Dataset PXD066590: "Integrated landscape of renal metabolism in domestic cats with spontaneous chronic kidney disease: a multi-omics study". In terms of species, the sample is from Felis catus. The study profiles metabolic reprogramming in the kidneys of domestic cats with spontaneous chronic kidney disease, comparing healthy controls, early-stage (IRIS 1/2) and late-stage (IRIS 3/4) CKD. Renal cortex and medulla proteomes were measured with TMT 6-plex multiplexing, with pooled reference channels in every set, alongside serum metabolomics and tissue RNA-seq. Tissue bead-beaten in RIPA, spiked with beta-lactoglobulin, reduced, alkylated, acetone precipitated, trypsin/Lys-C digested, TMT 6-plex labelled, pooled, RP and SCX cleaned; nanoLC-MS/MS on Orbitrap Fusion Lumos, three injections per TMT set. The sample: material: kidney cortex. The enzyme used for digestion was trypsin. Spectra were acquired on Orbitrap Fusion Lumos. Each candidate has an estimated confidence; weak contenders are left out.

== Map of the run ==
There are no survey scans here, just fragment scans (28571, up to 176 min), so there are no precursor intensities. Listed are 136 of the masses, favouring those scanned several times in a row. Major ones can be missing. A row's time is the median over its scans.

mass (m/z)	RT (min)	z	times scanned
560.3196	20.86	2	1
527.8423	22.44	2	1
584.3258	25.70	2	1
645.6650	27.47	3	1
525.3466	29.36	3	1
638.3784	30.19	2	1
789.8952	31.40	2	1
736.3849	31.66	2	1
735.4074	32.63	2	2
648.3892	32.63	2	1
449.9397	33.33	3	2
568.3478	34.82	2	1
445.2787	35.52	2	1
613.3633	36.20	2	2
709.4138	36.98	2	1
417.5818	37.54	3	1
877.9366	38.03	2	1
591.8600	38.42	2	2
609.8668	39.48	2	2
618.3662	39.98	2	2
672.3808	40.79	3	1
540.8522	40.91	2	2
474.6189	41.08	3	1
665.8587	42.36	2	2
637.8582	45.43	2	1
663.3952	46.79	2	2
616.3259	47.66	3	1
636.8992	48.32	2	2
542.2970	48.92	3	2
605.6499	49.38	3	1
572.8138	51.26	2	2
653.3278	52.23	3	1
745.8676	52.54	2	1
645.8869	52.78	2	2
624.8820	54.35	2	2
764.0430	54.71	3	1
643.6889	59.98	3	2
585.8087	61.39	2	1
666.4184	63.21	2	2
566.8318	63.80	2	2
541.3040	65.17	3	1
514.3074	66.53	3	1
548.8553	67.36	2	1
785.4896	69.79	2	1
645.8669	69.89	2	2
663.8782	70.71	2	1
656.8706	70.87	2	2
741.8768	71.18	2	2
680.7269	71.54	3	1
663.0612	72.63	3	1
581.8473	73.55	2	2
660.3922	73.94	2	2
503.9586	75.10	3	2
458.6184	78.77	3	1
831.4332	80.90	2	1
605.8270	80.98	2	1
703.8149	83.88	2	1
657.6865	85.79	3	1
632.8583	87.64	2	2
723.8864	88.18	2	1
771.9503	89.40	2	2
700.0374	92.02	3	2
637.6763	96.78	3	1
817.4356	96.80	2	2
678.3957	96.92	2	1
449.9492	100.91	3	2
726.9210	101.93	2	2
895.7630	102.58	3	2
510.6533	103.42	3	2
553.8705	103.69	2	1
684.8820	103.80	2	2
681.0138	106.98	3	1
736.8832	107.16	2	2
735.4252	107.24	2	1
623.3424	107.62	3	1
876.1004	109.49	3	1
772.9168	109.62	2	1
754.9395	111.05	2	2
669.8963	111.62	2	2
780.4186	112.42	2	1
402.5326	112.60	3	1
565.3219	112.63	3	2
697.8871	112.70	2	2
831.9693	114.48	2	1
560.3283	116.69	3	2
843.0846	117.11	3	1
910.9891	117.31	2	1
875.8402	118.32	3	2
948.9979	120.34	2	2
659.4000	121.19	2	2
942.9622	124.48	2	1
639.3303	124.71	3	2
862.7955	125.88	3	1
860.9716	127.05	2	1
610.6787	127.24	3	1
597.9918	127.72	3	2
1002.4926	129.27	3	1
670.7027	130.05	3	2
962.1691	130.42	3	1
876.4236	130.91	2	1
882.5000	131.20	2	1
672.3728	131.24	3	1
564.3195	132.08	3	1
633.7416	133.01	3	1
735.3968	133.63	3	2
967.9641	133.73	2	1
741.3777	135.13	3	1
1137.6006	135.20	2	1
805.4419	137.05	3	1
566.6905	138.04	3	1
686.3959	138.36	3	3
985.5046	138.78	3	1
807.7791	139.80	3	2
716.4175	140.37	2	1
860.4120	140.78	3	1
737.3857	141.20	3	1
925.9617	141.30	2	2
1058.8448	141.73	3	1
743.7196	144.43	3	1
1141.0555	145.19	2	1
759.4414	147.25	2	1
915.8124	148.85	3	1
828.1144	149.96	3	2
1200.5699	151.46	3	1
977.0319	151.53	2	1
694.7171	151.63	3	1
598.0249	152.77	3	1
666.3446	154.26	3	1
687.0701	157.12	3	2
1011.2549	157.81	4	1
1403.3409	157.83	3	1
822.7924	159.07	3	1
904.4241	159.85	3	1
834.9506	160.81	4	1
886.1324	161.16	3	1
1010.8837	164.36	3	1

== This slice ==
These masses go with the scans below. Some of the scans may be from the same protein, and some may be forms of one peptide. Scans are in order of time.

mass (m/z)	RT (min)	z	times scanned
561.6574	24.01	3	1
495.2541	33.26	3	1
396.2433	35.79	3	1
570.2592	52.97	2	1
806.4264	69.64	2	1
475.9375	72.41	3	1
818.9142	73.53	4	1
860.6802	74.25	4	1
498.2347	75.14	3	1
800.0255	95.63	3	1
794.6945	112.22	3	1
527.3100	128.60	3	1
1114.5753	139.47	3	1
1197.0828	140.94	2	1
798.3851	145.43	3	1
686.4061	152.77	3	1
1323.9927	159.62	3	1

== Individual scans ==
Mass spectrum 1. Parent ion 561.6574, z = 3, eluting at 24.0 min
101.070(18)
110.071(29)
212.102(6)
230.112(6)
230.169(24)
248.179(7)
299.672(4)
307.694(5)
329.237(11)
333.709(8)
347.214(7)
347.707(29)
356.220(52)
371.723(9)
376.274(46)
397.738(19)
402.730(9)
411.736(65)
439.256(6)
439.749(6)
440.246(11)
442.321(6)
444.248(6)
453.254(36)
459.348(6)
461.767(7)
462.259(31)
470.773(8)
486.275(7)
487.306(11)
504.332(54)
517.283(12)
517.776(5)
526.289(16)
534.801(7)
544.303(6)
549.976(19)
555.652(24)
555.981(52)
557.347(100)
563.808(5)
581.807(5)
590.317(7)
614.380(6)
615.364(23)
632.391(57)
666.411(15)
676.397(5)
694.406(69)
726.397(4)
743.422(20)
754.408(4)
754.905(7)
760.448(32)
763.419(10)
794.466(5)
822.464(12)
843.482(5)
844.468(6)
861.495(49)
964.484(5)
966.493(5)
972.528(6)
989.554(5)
Peak labels: 376.274 -> y1, 504.332 -> y2, 632.391 -> y3, 760.448 -> y4, 861.495 -> y5, 989.554 -> y6, 563.808 -> y7 2+, 329.237 -> b1, 442.321 -> b2, 557.347 -> b3, 694.406 -> b4, 347.707 -> b4 2+, 822.464 -> b5, 411.736 -> b5 2+, 462.259 -> b6 2+, 526.289 -> b7 2+, 590.317 -> b8 2+, 487.306 -> y2-NH3, 614.380 -> y3-H2O, 615.364 -> y3-NH3, 743.422 -> y4-NH3, 843.482 -> y5-H2O, 844.468 -> y5-NH3, 972.528 -> y6-NH3, 486.275 -> y6-H2O 2+, 676.397 -> b4-H2O, 402.730 -> b5-H2O 2+, 453.254 -> b6-H2O 2+, 517.283 -> b7-H2O 2+, 517.776 -> b7-NH3 2+, 581.807 -> b8-NH3 2+, 666.411 -> a4, 794.466 -> a5, 555.652 -> prec-H2O 3+, 555.981 -> prec-NH3 3+, 212.102 -> QT-H2O internal, 230.112 -> QT internal, 101.070 -> immonium Q, 110.071 -> immonium H, 230.169 -> whole tag
Candidate sequences:
1. [TMT6plex]-VLDHQTQQQK[TMT6plex] 0.99

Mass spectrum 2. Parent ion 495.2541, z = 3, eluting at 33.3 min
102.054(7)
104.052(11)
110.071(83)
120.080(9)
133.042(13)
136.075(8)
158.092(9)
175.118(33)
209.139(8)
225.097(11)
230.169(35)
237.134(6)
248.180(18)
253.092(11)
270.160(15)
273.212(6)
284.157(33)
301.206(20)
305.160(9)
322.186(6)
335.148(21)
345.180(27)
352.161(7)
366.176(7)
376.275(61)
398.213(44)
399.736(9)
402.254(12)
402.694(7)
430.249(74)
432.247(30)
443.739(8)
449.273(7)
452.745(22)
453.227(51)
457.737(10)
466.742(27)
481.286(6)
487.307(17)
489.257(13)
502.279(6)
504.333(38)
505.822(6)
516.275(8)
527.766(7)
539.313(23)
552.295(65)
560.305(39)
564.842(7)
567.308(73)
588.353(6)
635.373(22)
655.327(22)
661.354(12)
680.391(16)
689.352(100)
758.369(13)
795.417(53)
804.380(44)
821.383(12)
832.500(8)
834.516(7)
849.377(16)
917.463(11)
Peak labels: 376.275 -> y1, 504.333 -> y2, 635.373 -> y3, 301.206 -> b1, 432.247 -> b2, 560.305 -> b3, 689.352 -> b4, 849.377 -> b5, 487.307 -> y2-NH3, 273.212 -> a1, 661.354 -> a4, 821.383 -> a5, 102.054 -> immonium E, 104.052 -> immonium M, 133.042 -> immonium C(cam), 230.169 -> whole tag
Candidate sequences:
1. [TMT6plex]-AMQEC[Carbamidomethyl]MQK[TMT6plex] 0.99

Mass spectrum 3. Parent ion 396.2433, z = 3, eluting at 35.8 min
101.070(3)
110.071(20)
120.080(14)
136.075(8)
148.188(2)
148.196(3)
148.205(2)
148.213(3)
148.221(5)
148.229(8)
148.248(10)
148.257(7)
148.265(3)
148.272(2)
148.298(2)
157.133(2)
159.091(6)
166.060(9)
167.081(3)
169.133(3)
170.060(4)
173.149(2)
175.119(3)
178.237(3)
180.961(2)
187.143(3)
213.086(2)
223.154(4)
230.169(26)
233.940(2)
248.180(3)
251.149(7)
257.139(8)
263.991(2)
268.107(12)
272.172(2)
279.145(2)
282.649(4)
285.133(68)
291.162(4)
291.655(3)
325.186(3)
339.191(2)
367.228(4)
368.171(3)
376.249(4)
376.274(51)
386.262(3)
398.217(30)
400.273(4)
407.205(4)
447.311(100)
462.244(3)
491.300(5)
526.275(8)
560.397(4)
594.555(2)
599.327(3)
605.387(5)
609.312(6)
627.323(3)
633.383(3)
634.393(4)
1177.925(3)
Peak labels: 376.274 -> y1, 447.311 -> y2, 560.397 -> y3, 285.133 -> b2, 398.217 -> b3, 526.275 -> b4, 627.323 -> b5, 609.312 -> b5-H2O, 257.139 -> a2, 599.327 -> a5, 223.154 -> HI-CO internal, 251.149 -> HI internal, 101.070 -> immonium Q, 110.071 -> immonium H, 120.080 -> immonium F, 230.169 -> whole tag
Candidate sequences:
1. FHIQTIAK[TMT6plex] 0.99

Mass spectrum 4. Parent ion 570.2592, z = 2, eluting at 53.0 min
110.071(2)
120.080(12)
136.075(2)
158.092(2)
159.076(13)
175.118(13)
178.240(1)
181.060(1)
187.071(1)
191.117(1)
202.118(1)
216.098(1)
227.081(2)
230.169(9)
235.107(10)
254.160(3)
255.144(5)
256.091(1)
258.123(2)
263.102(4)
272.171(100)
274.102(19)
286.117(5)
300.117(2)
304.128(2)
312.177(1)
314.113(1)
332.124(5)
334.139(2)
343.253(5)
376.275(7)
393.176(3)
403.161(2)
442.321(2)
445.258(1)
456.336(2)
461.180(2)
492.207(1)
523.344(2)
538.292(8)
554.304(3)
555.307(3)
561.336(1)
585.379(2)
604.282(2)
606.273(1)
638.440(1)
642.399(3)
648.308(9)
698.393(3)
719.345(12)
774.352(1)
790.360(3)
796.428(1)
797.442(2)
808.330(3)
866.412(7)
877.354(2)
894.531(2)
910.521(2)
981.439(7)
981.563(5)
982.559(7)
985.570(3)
Peak labels: -
Candidate sequences: unassigned

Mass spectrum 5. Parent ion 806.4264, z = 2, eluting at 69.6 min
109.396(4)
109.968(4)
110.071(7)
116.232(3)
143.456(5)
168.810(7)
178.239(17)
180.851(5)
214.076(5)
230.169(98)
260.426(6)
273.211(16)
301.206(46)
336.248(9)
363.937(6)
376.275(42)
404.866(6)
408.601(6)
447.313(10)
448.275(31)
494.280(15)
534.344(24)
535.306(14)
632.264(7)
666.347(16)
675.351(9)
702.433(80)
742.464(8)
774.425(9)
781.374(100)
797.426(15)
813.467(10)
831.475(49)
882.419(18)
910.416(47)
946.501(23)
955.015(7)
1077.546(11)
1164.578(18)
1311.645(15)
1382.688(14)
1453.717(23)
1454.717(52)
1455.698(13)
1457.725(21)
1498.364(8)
Peak labels: 376.275 -> y1, 447.313 -> y2, 534.344 -> y3, 702.433 -> y5, 831.475 -> y6, 946.501 -> y7, 1077.546 -> y8, 1164.578 -> y9, 1311.645 -> y10, 301.206 -> b1, 448.275 -> b2, 535.306 -> b3, 666.347 -> b4, 781.374 -> b5, 910.416 -> b6, 813.467 -> y6-H2O, 273.211 -> a1, 882.419 -> a6, 797.426 -> prec-H2O 2+, 230.169 -> whole tag
Candidate sequences:
1. [TMT6plex]-AFSMDEPASAK[TMT6plex] 0.99

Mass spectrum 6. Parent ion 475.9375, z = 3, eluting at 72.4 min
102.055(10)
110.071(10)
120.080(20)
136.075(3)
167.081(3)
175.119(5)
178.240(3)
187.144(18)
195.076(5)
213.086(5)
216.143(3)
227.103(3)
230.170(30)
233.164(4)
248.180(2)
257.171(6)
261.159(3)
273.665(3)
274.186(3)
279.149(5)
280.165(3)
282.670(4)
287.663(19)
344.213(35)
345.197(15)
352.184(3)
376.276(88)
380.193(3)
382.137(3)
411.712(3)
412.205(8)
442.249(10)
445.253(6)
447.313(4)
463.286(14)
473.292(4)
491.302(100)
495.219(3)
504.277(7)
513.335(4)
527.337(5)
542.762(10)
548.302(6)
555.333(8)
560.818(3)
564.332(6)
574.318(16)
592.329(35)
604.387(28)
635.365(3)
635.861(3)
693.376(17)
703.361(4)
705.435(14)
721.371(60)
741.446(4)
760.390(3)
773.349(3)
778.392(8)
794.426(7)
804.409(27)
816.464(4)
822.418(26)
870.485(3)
Peak labels: 376.276 -> y1, 491.302 -> y2, 604.387 -> y3, 705.435 -> y4, 344.213 -> b1, 592.329 -> b3, 721.371 -> b4, 822.418 -> b5, 473.292 -> y2-H2O, 816.464 -> y5-H2O, 574.318 -> b3-H2O, 703.361 -> b4-H2O, 804.409 -> b5-H2O, 463.286 -> a2, 564.332 -> a3, 693.376 -> a4, 794.426 -> a5, 102.055 -> immonium E, 120.080 -> immonium F, 230.170 -> whole tag
Candidate sequences:
1. [TMT6plex]-NFTETLDK[TMT6plex] 0.99

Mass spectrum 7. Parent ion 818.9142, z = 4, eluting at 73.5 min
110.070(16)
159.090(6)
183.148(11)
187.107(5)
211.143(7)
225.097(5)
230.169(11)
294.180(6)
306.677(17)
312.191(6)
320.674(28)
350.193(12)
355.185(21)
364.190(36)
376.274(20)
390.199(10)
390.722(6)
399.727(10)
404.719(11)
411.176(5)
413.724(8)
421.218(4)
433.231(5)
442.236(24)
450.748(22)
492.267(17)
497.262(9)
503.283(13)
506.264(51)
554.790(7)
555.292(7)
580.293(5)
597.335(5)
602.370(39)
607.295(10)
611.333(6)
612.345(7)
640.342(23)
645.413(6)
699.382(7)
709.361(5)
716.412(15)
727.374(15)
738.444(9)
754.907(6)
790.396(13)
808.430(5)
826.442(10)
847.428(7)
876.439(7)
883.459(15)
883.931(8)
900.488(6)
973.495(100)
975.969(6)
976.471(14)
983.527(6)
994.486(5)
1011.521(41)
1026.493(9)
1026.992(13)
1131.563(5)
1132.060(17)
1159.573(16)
Peak labels: 376.274 -> y1, 602.370 -> y3, 716.412 -> y4, 876.439 -> y5, 973.495 -> y6, 1159.573 -> y7, 580.293 -> y7 2+, 790.396 -> y11 2+, 975.969 -> y15 2+, 1026.493 -> y16 2+, 1131.563 -> y18 2+, 390.199 -> b1, 503.283 -> b2, 640.342 -> b3, 320.674 -> b3 2+, 727.374 -> b4, 364.190 -> b4 2+, 826.442 -> b5, 413.724 -> b5 2+, 883.459 -> b6, 442.236 -> b6 2+, 1011.521 -> b7, 506.264 -> b7 2+, 554.790 -> b8 2+, 611.333 -> b9 2+, 847.428 -> b14 2+, 699.382 -> y4-NH3, 350.193 -> y4-NH3 2+, 709.361 -> b4-H2O, 355.185 -> b4-H2O 2+, 808.430 -> b5-H2O, 404.719 -> b5-H2O 2+, 433.231 -> b6-H2O 2+, 994.486 -> b7-NH3, 497.262 -> b7-H2O 2+, 612.345 -> a3, 983.527 -> a7, 183.148 -> PL-CO internal, 187.107 -> SV internal, 211.143 -> PL internal, 225.097 -> HS internal, 294.180 -> PLT-H2O internal, 312.191 -> PLT internal, 411.176 -> SHW internal, 421.218 -> PVSH internal, 607.295 -> PVSHW internal, 110.070 -> immonium H, 159.090 -> immonium W, 230.169 -> whole tag, 555.292 -> b8 2+ iso1, 976.471 -> y15 2+ iso1, 1026.992 -> y16 2+ iso1
Candidate sequences:
1. [TMT6plex]-C[Carbamidomethyl]LHSVGQPLTGQGEPVSHWPC[Carbamidomethyl]NPEK[TMT6plex] 0.99

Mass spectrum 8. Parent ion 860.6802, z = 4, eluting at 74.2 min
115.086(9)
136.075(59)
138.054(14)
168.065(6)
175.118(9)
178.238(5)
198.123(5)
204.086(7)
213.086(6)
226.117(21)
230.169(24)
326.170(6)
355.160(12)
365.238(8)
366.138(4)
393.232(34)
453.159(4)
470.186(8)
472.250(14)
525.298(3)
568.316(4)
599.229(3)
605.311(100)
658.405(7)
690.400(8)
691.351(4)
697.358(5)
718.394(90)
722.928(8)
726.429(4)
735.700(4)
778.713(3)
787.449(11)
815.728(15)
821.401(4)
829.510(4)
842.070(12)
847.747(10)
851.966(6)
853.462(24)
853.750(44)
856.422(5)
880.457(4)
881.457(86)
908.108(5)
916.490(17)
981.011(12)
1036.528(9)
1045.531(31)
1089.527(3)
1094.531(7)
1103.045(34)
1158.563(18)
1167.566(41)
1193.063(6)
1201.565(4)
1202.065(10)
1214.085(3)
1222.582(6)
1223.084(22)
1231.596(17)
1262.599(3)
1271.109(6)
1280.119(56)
Peak labels: 175.118 -> y1, 472.250 -> y4, 829.510 -> y5, 658.405 -> y7 2+, 722.928 -> y8 2+, 787.449 -> y9 2+, 525.298 -> y9 3+, 851.966 -> y10 2+, 568.316 -> y10 3+, 916.490 -> y11 2+, 981.011 -> y12 2+, 1045.531 -> y13 2+, 697.358 -> y13 3+, 1103.045 -> y14 2+, 735.700 -> y14 3+, 1167.566 -> y15 2+, 778.713 -> y15 3+, 1231.596 -> y16 2+, 821.401 -> y16 3+, 1280.119 -> y17 2+, 853.750 -> y17 3+, 908.108 -> y18 3+, 393.232 -> b1, 605.311 -> b3, 718.394 -> b4, 881.457 -> b5, 1036.528 -> y13-H2O 2+, 1094.531 -> y14-NH3 2+, 1158.563 -> y15-H2O 2+, 1222.582 -> y16-H2O 2+, 1223.084 -> y16-NH3 2+, 1271.109 -> y17-H2O 2+, 365.238 -> a1, 690.400 -> a4, 853.462 -> a5, 856.422 -> prec-NH3 4+, 198.123 -> PQ-CO internal, 213.086 -> PD internal, 226.117 -> PQ internal, 326.170 -> PDL internal, 355.160 -> PQE internal, 470.186 -> PQED internal, 599.229 -> PQEDE internal, 136.075 -> immonium Y, 230.169 -> whole tag
Candidate sequences:
1. [TMT6plex]-YPDLYPQEDEEEEEEEK[TMT6plex]K[TMT6plex]PAER 0.99

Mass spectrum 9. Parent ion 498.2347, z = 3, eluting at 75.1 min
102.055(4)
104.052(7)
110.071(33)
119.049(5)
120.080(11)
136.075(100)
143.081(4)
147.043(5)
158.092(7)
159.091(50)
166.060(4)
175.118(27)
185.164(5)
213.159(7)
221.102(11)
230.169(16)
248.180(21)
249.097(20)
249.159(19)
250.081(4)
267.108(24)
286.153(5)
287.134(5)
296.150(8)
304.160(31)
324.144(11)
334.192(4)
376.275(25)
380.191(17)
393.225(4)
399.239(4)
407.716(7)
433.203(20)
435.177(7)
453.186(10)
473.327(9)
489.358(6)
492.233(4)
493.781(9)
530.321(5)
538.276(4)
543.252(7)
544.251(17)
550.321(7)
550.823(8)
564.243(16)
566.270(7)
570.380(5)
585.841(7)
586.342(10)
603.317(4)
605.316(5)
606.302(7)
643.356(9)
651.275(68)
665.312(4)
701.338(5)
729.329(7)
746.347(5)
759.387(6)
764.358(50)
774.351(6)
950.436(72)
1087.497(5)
Peak labels: 175.118 -> y1, 304.160 -> y2, 433.203 -> y3, 564.243 -> y4, 651.275 -> y5, 764.358 -> y6, 950.436 -> y7, 1087.497 -> y8, 544.251 -> y8 2+, 665.312 -> y10 2+, 543.252 -> b4, 729.329 -> b5, 158.092 -> y1-NH3, 286.153 -> y2-H2O, 287.134 -> y2-NH3, 746.347 -> y6-H2O, 249.159 -> a2, 701.338 -> a5, 492.233 -> prec-H2O 3+, 249.097 -> EH-H2O internal, 267.108 -> EH internal, 296.150 -> HW-CO internal, 324.144 -> HW internal, 380.191 -> LEH internal, 435.177 -> EHW-H2O internal, 453.186 -> EHW internal, 566.270 -> LEHW internal, 102.055 -> immonium E, 104.052 -> immonium M, 110.071 -> immonium H, 136.075 -> immonium Y, 159.091 -> immonium W
Candidate sequences:
1. YLEHWLSMEER 0.99

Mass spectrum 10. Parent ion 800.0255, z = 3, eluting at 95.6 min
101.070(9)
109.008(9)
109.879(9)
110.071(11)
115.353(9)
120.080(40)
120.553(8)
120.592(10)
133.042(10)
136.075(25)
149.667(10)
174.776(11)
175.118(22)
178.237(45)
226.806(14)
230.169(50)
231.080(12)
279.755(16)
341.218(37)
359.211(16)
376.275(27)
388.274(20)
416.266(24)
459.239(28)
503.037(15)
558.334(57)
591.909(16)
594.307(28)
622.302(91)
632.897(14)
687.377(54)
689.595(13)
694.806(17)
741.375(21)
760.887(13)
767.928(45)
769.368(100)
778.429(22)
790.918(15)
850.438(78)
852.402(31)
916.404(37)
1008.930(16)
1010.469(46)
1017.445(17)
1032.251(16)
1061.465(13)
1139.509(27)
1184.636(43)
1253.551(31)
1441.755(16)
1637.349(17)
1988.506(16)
Peak labels: 175.118 -> y1, 558.334 -> y5, 687.377 -> y6, 850.438 -> y7, 1010.469 -> y8, 1139.509 -> y9, 1253.551 -> y10, 459.239 -> b2, 622.302 -> b3, 769.368 -> b4, 916.404 -> b5, 1017.445 -> b6, 852.402 -> b5-CH4SO, 594.307 -> a3, 741.375 -> a4, 101.070 -> immonium Q, 120.080 -> immonium F, 133.042 -> immonium C(cam), 136.075 -> immonium Y, 230.169 -> whole tag
Candidate sequences:
1. [TMT6plex]-DNYFM[Oxidation]TQNEC[Carbamidomethyl]YEAAIQR 0.99

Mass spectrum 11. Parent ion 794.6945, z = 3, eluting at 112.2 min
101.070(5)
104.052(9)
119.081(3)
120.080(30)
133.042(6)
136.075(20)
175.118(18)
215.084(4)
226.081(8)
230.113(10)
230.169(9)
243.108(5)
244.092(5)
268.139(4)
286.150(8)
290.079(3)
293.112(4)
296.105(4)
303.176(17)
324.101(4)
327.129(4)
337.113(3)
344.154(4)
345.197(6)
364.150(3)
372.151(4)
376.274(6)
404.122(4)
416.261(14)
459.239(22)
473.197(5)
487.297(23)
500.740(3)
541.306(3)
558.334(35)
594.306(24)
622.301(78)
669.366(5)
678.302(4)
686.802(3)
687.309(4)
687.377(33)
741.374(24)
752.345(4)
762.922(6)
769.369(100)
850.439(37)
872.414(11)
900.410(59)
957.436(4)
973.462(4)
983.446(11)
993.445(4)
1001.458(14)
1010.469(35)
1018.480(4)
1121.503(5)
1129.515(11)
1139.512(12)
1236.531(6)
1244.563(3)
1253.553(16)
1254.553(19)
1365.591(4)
Against scan 10, this peptide measures about 15.99 Da lighter. Recurring here: scan 10's b4, y1, y5, y6, y7, y8, y9 and y10. Shifted by that mass: scan 10's b5 to 900.410, b6 to 1001.458.
Peak labels: 175.118 -> y1, 303.176 -> y2, 416.261 -> y3, 487.297 -> y4, 558.334 -> y5, 687.377 -> y6, 850.439 -> y7, 1010.469 -> y8, 1139.512 -> y9, 1253.553 -> y10, 345.197 -> b1, 459.239 -> b2, 622.301 -> b3, 769.369 -> b4, 900.410 -> b5, 1001.458 -> b6, 1129.515 -> b7, 286.150 -> y2-NH3, 541.306 -> y5-NH3, 669.366 -> y6-H2O, 993.445 -> y8-NH3, 1121.503 -> y9-H2O, 1236.531 -> y10-NH3, 752.345 -> b4-NH3, 983.446 -> b6-H2O, 594.306 -> a3, 741.374 -> a4, 872.414 -> a5, 973.462 -> a6, 226.081 -> NE-H2O internal, 230.113 -> TQ internal, 243.108 -> QN internal, 244.092 -> NE internal, 290.079 -> EC[Carbamidomethyl] internal, 293.112 -> YE internal, 296.105 -> C[Carbamidomethyl]Y-CO internal, 324.101 -> C[Carbamidomethyl]Y internal, 344.154 -> TQN internal, 364.150 -> YEA internal, 372.151 -> QNE internal, 404.122 -> NEC[Carbamidomethyl] internal, 473.197 -> TQNE internal, 101.070 -> immonium Q, 104.052 -> immonium M, 120.080 -> immonium F, 133.042 -> immonium C(cam), 136.075 -> immonium Y, 230.169 -> whole tag, 1254.553 -> y10 iso1
Candidate sequences:
1. [TMT6plex]-DNYFMTQNEC[Carbamidomethyl]YEAAIQR 0.99

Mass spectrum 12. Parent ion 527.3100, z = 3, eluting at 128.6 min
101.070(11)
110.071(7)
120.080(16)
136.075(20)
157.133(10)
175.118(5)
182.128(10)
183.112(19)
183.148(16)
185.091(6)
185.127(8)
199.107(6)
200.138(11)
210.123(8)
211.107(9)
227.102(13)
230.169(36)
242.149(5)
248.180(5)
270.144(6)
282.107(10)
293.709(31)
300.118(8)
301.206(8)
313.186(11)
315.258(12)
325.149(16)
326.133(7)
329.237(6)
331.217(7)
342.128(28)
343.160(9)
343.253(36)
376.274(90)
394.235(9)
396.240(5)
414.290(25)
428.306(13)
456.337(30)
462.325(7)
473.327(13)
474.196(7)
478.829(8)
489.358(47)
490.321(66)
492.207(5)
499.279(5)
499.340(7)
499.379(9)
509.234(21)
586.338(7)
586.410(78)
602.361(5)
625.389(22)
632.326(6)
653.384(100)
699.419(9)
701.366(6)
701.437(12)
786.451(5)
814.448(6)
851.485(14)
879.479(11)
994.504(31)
Peak labels: 376.274 -> y1, 489.358 -> y2, 586.410 -> y3, 293.709 -> y3 2+, 701.437 -> y4, 343.253 -> b1, 490.321 -> b2, 653.384 -> b3, 879.479 -> b5, 994.504 -> b6, 315.258 -> a1, 462.325 -> a2, 625.389 -> a3, 851.485 -> a5, 199.107 -> PE-CO internal, 227.102 -> PE internal, 342.128 -> PED internal, 120.080 -> immonium F, 136.075 -> immonium Y, 230.169 -> whole tag
Candidate sequences:
1. [TMT6plex]-LFYPEDPIK[TMT6plex] 0.99

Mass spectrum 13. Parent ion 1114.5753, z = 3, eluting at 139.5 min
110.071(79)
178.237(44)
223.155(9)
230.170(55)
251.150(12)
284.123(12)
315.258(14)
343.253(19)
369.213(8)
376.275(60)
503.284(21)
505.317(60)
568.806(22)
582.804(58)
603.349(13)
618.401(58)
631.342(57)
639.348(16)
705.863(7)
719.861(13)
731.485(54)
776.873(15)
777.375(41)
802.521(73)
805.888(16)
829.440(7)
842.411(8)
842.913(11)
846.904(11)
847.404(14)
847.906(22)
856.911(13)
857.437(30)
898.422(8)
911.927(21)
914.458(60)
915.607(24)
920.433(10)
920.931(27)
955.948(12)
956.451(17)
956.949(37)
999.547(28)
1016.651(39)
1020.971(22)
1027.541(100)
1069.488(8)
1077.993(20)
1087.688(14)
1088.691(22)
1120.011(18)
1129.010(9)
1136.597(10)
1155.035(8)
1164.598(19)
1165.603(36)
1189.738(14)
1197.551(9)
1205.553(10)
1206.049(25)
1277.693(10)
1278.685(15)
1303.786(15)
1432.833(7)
Peak labels: 376.275 -> y1, 505.317 -> y2, 618.401 -> y3, 731.485 -> y4, 802.521 -> y5, 915.607 -> y6, 1016.651 -> y7, 1087.688 -> y8, 343.253 -> b1, 503.284 -> b2, 631.342 -> b3, 857.437 -> b5, 914.458 -> b6, 1027.541 -> b7, 1164.598 -> b8, 582.804 -> b8 2+, 1277.693 -> b9, 639.348 -> b9 2+, 776.873 -> b11 2+, 920.433 -> b14 2+, 955.948 -> b15 2+, 846.904 -> b13-H2O 2+, 1205.553 -> b20-NH3 2+, 315.258 -> a1, 603.349 -> a3, 829.440 -> a5, 999.547 -> a7, 223.155 -> IH-CO internal, 251.150 -> IH internal, 284.123 -> PEG internal, 110.071 -> immonium H, 230.170 -> whole tag, 847.404 -> b13-H2O 2+ iso1, 847.906 -> b13-H2O 2+ iso2, 956.451 -> b15 2+ iso1, 956.949 -> b15 2+ iso2, 1206.049 -> b20-NH3 2+ iso1
Candidate sequences:
1. [TMT6plex]-LC[Carbamidomethyl]QPEGIHIC[Carbamidomethyl]DGTEAENTATLALLEK[TMT6plex] 0.99

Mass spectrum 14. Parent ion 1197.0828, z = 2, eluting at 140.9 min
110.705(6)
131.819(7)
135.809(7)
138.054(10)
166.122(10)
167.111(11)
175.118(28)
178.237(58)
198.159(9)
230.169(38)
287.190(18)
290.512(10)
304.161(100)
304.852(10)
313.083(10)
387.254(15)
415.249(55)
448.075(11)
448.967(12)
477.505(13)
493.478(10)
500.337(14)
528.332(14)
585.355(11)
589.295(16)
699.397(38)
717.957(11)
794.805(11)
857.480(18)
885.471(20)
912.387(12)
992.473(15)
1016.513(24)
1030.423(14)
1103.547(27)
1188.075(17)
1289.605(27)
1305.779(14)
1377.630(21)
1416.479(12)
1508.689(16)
Peak labels: 175.118 -> y1, 304.161 -> y2, 589.295 -> y5, 992.473 -> y8, 1289.605 -> y11, 287.190 -> b1, 415.249 -> b2, 528.332 -> b3, 585.355 -> b4, 699.397 -> b5, 885.471 -> b6, 1016.513 -> b7, 1103.547 -> b8, 387.254 -> a2, 500.337 -> a3, 857.480 -> a6, 1188.075 -> prec-NH3 2+, 230.169 -> whole tag
Candidate sequences:
1. [TMT6plex]-GQLGNWMSPAEFQQAVDER at M+1 0.99

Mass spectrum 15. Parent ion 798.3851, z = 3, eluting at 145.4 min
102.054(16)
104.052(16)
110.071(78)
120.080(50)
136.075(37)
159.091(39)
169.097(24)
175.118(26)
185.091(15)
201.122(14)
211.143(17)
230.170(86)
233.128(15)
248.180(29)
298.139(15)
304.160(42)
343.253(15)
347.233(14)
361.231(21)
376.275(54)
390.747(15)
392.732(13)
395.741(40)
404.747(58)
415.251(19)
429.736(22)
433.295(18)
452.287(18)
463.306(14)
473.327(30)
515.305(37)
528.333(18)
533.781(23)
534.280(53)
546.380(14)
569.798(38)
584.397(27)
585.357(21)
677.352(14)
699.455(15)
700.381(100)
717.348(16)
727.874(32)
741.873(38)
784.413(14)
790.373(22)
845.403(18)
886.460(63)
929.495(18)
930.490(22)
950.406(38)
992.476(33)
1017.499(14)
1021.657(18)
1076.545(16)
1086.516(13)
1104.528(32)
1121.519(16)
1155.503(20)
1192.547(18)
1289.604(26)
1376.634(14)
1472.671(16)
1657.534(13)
Peak labels: 175.118 -> y1, 304.160 -> y2, 717.348 -> y6, 845.403 -> y7, 992.476 -> y8, 1121.519 -> y9, 1192.547 -> y10, 1289.604 -> y11, 1376.634 -> y12, 415.251 -> b2, 528.333 -> b3, 585.357 -> b4, 700.381 -> b5, 886.460 -> b6, 1017.499 -> b7, 1104.528 -> b8, 1086.516 -> b8-H2O, 298.139 -> PAE internal, 102.054 -> immonium E, 104.052 -> immonium M, 120.080 -> immonium F, 159.091 -> immonium W, 230.170 -> whole tag
Candidate sequences:
1. [TMT6plex]-GQLGN[Deamidated]WMSPAEFQQAVDER 0.99

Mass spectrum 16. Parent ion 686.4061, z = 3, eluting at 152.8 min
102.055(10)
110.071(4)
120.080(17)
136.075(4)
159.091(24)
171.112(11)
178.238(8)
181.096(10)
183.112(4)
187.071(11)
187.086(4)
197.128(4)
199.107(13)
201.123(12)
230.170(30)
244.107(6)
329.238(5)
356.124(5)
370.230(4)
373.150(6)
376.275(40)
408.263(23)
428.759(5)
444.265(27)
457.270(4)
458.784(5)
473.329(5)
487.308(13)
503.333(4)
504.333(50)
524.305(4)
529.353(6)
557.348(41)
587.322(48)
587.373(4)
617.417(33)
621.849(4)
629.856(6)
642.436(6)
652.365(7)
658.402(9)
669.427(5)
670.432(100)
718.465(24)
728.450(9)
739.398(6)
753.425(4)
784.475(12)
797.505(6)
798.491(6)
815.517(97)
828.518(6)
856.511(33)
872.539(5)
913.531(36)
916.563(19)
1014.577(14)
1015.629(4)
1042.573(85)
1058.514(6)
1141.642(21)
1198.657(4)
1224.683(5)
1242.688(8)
Peak labels: 376.275 -> y1, 504.333 -> y2, 617.417 -> y3, 718.465 -> y4, 815.517 -> y5, 408.263 -> y5 2+, 916.563 -> y6, 458.784 -> y6 2+, 1015.629 -> y7, 329.238 -> b1, 444.265 -> b2, 557.348 -> b3, 670.432 -> b4, 856.511 -> b5, 913.531 -> b6, 1042.573 -> b7, 1141.642 -> b8, 1242.688 -> b9, 487.308 -> y2-NH3, 797.505 -> y5-H2O, 798.491 -> y5-NH3, 1224.683 -> b9-H2O, 529.353 -> a3, 642.436 -> a4, 828.518 -> a5, 1014.577 -> a7, 171.112 -> TP-CO internal, 181.096 -> TP-H2O internal, 183.112 -> VT-H2O internal, 187.071 -> GE internal, 199.107 -> TP internal, 201.123 -> VT internal, 244.107 -> WG internal, 373.150 -> WGE internal, 102.055 -> immonium E, 159.091 -> immonium W, 230.170 -> whole tag
Candidate sequences:
1. [TMT6plex]-VDLLWGEVTPTLQK[TMT6plex] 0.99

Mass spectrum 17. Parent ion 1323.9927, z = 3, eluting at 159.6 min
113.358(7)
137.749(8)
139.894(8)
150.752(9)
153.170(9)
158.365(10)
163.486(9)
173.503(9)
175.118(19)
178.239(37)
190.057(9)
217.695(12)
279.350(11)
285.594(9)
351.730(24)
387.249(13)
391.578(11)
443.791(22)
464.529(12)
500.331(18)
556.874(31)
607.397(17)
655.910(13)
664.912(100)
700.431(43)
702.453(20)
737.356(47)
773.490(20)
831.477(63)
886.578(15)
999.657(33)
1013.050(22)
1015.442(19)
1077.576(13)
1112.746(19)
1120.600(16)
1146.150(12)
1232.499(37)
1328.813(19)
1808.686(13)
Peak labels: 175.118 -> y1, 737.356 -> y6, 1015.442 -> y8, 1232.499 -> y10, 702.453 -> b2, 351.730 -> b2 2+, 773.490 -> b3, 387.249 -> b3 2+, 886.578 -> b4, 443.791 -> b4 2+, 999.657 -> b5, 500.331 -> b5 2+, 1112.746 -> b6, 556.874 -> b6 2+, 607.397 -> b7 2+, 1328.813 -> b8, 664.912 -> b8 2+, 700.431 -> b9 2+, 831.477 -> b11 2+, 1013.050 -> b14 2+, 1120.600 -> b16 2+, 655.910 -> b8-H2O 2+
Candidate sequences:
1. [TMT6plex]-K[TMT6plex]DAILLTDAFDFTDQSLNSALGC[Carbamidomethyl]YDGNVYER 0.99

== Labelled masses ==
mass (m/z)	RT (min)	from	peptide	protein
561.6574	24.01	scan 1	[TMT6plex]-VLDHQTQQQK[TMT6plex]	ACOX2
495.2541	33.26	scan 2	[TMT6plex]-AMQEC[Carbamidomethyl]MQK[TMT6plex]	CHCHD4
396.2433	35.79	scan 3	FHIQTIAK[TMT6plex]	ACOX2
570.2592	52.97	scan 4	not assigned	-
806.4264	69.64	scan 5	[TMT6plex]-AFSMDEPASAK[TMT6plex]	GPRC5C
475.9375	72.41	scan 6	[TMT6plex]-NFTETLDK[TMT6plex]	ACOX2
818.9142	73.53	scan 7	[TMT6plex]-C[Carbamidomethyl]LHSVGQPLTGQGEPVSHWPC[Carbamidomethyl]NPEK[TMT6plex]	PCK2
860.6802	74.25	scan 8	[TMT6plex]-YPDLYPQEDEEEEEEEK[TMT6plex]K[TMT6plex]PAER	CHCHD4
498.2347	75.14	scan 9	YLEHWLSMEER	PCK2
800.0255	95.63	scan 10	[TMT6plex]-DNYFM[Oxidation]TQNEC[Carbamidomethyl]YEAAIQR	ACOX2
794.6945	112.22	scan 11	[TMT6plex]-DNYFMTQNEC[Carbamidomethyl]YEAAIQR	ACOX2
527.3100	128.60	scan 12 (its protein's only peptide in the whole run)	[TMT6plex]-LFYPEDPIK[TMT6plex]	PHYKPL (rests on one peptide)
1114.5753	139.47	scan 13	[TMT6plex]-LC[Carbamidomethyl]QPEGIHIC[Carbamidomethyl]DGTEAENTATLALLEK[TMT6plex]	PCK2
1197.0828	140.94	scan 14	[TMT6plex]-GQLGNWMSPAEFQQAVDER at M+1	PCK2
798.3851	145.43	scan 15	[TMT6plex]-GQLGN[Deamidated]WMSPAEFQQAVDER	PCK2
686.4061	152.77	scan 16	[TMT6plex]-VDLLWGEVTPTLQK[TMT6plex]	ACOX2
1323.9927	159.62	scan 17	[TMT6plex]-K[TMT6plex]DAILLTDAFDFTDQSLNSALGC[Carbamidomethyl]YDGNVYER	ACOX2

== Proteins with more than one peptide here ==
- Scans 1, 3, 6, 10, 11, 16 and 17: 6 peptides of Acyl-coenzyme A oxidase (ACOX2, A0ABI7YSE2). These scans cover residues 67-83, 85-92, 298-311, 337-346, 554-561 and 618-648 of its 681 residues.
- Scans 2 and 8: 2 peptides of CHCH domain-containing protein (CHCHD4, A0ABI7XBE4). These scans cover residues 161-190 of its 209 residues.
- Scans 7, 9, 13, 14 and 15: 4 peptides of phosphoenolpyruvate carboxykinase (GTP) (PCK2, A0ABI7ZXR9). These scans cover residues 54-79, 129-147, 210-234 and 511-521 of its 640 residues.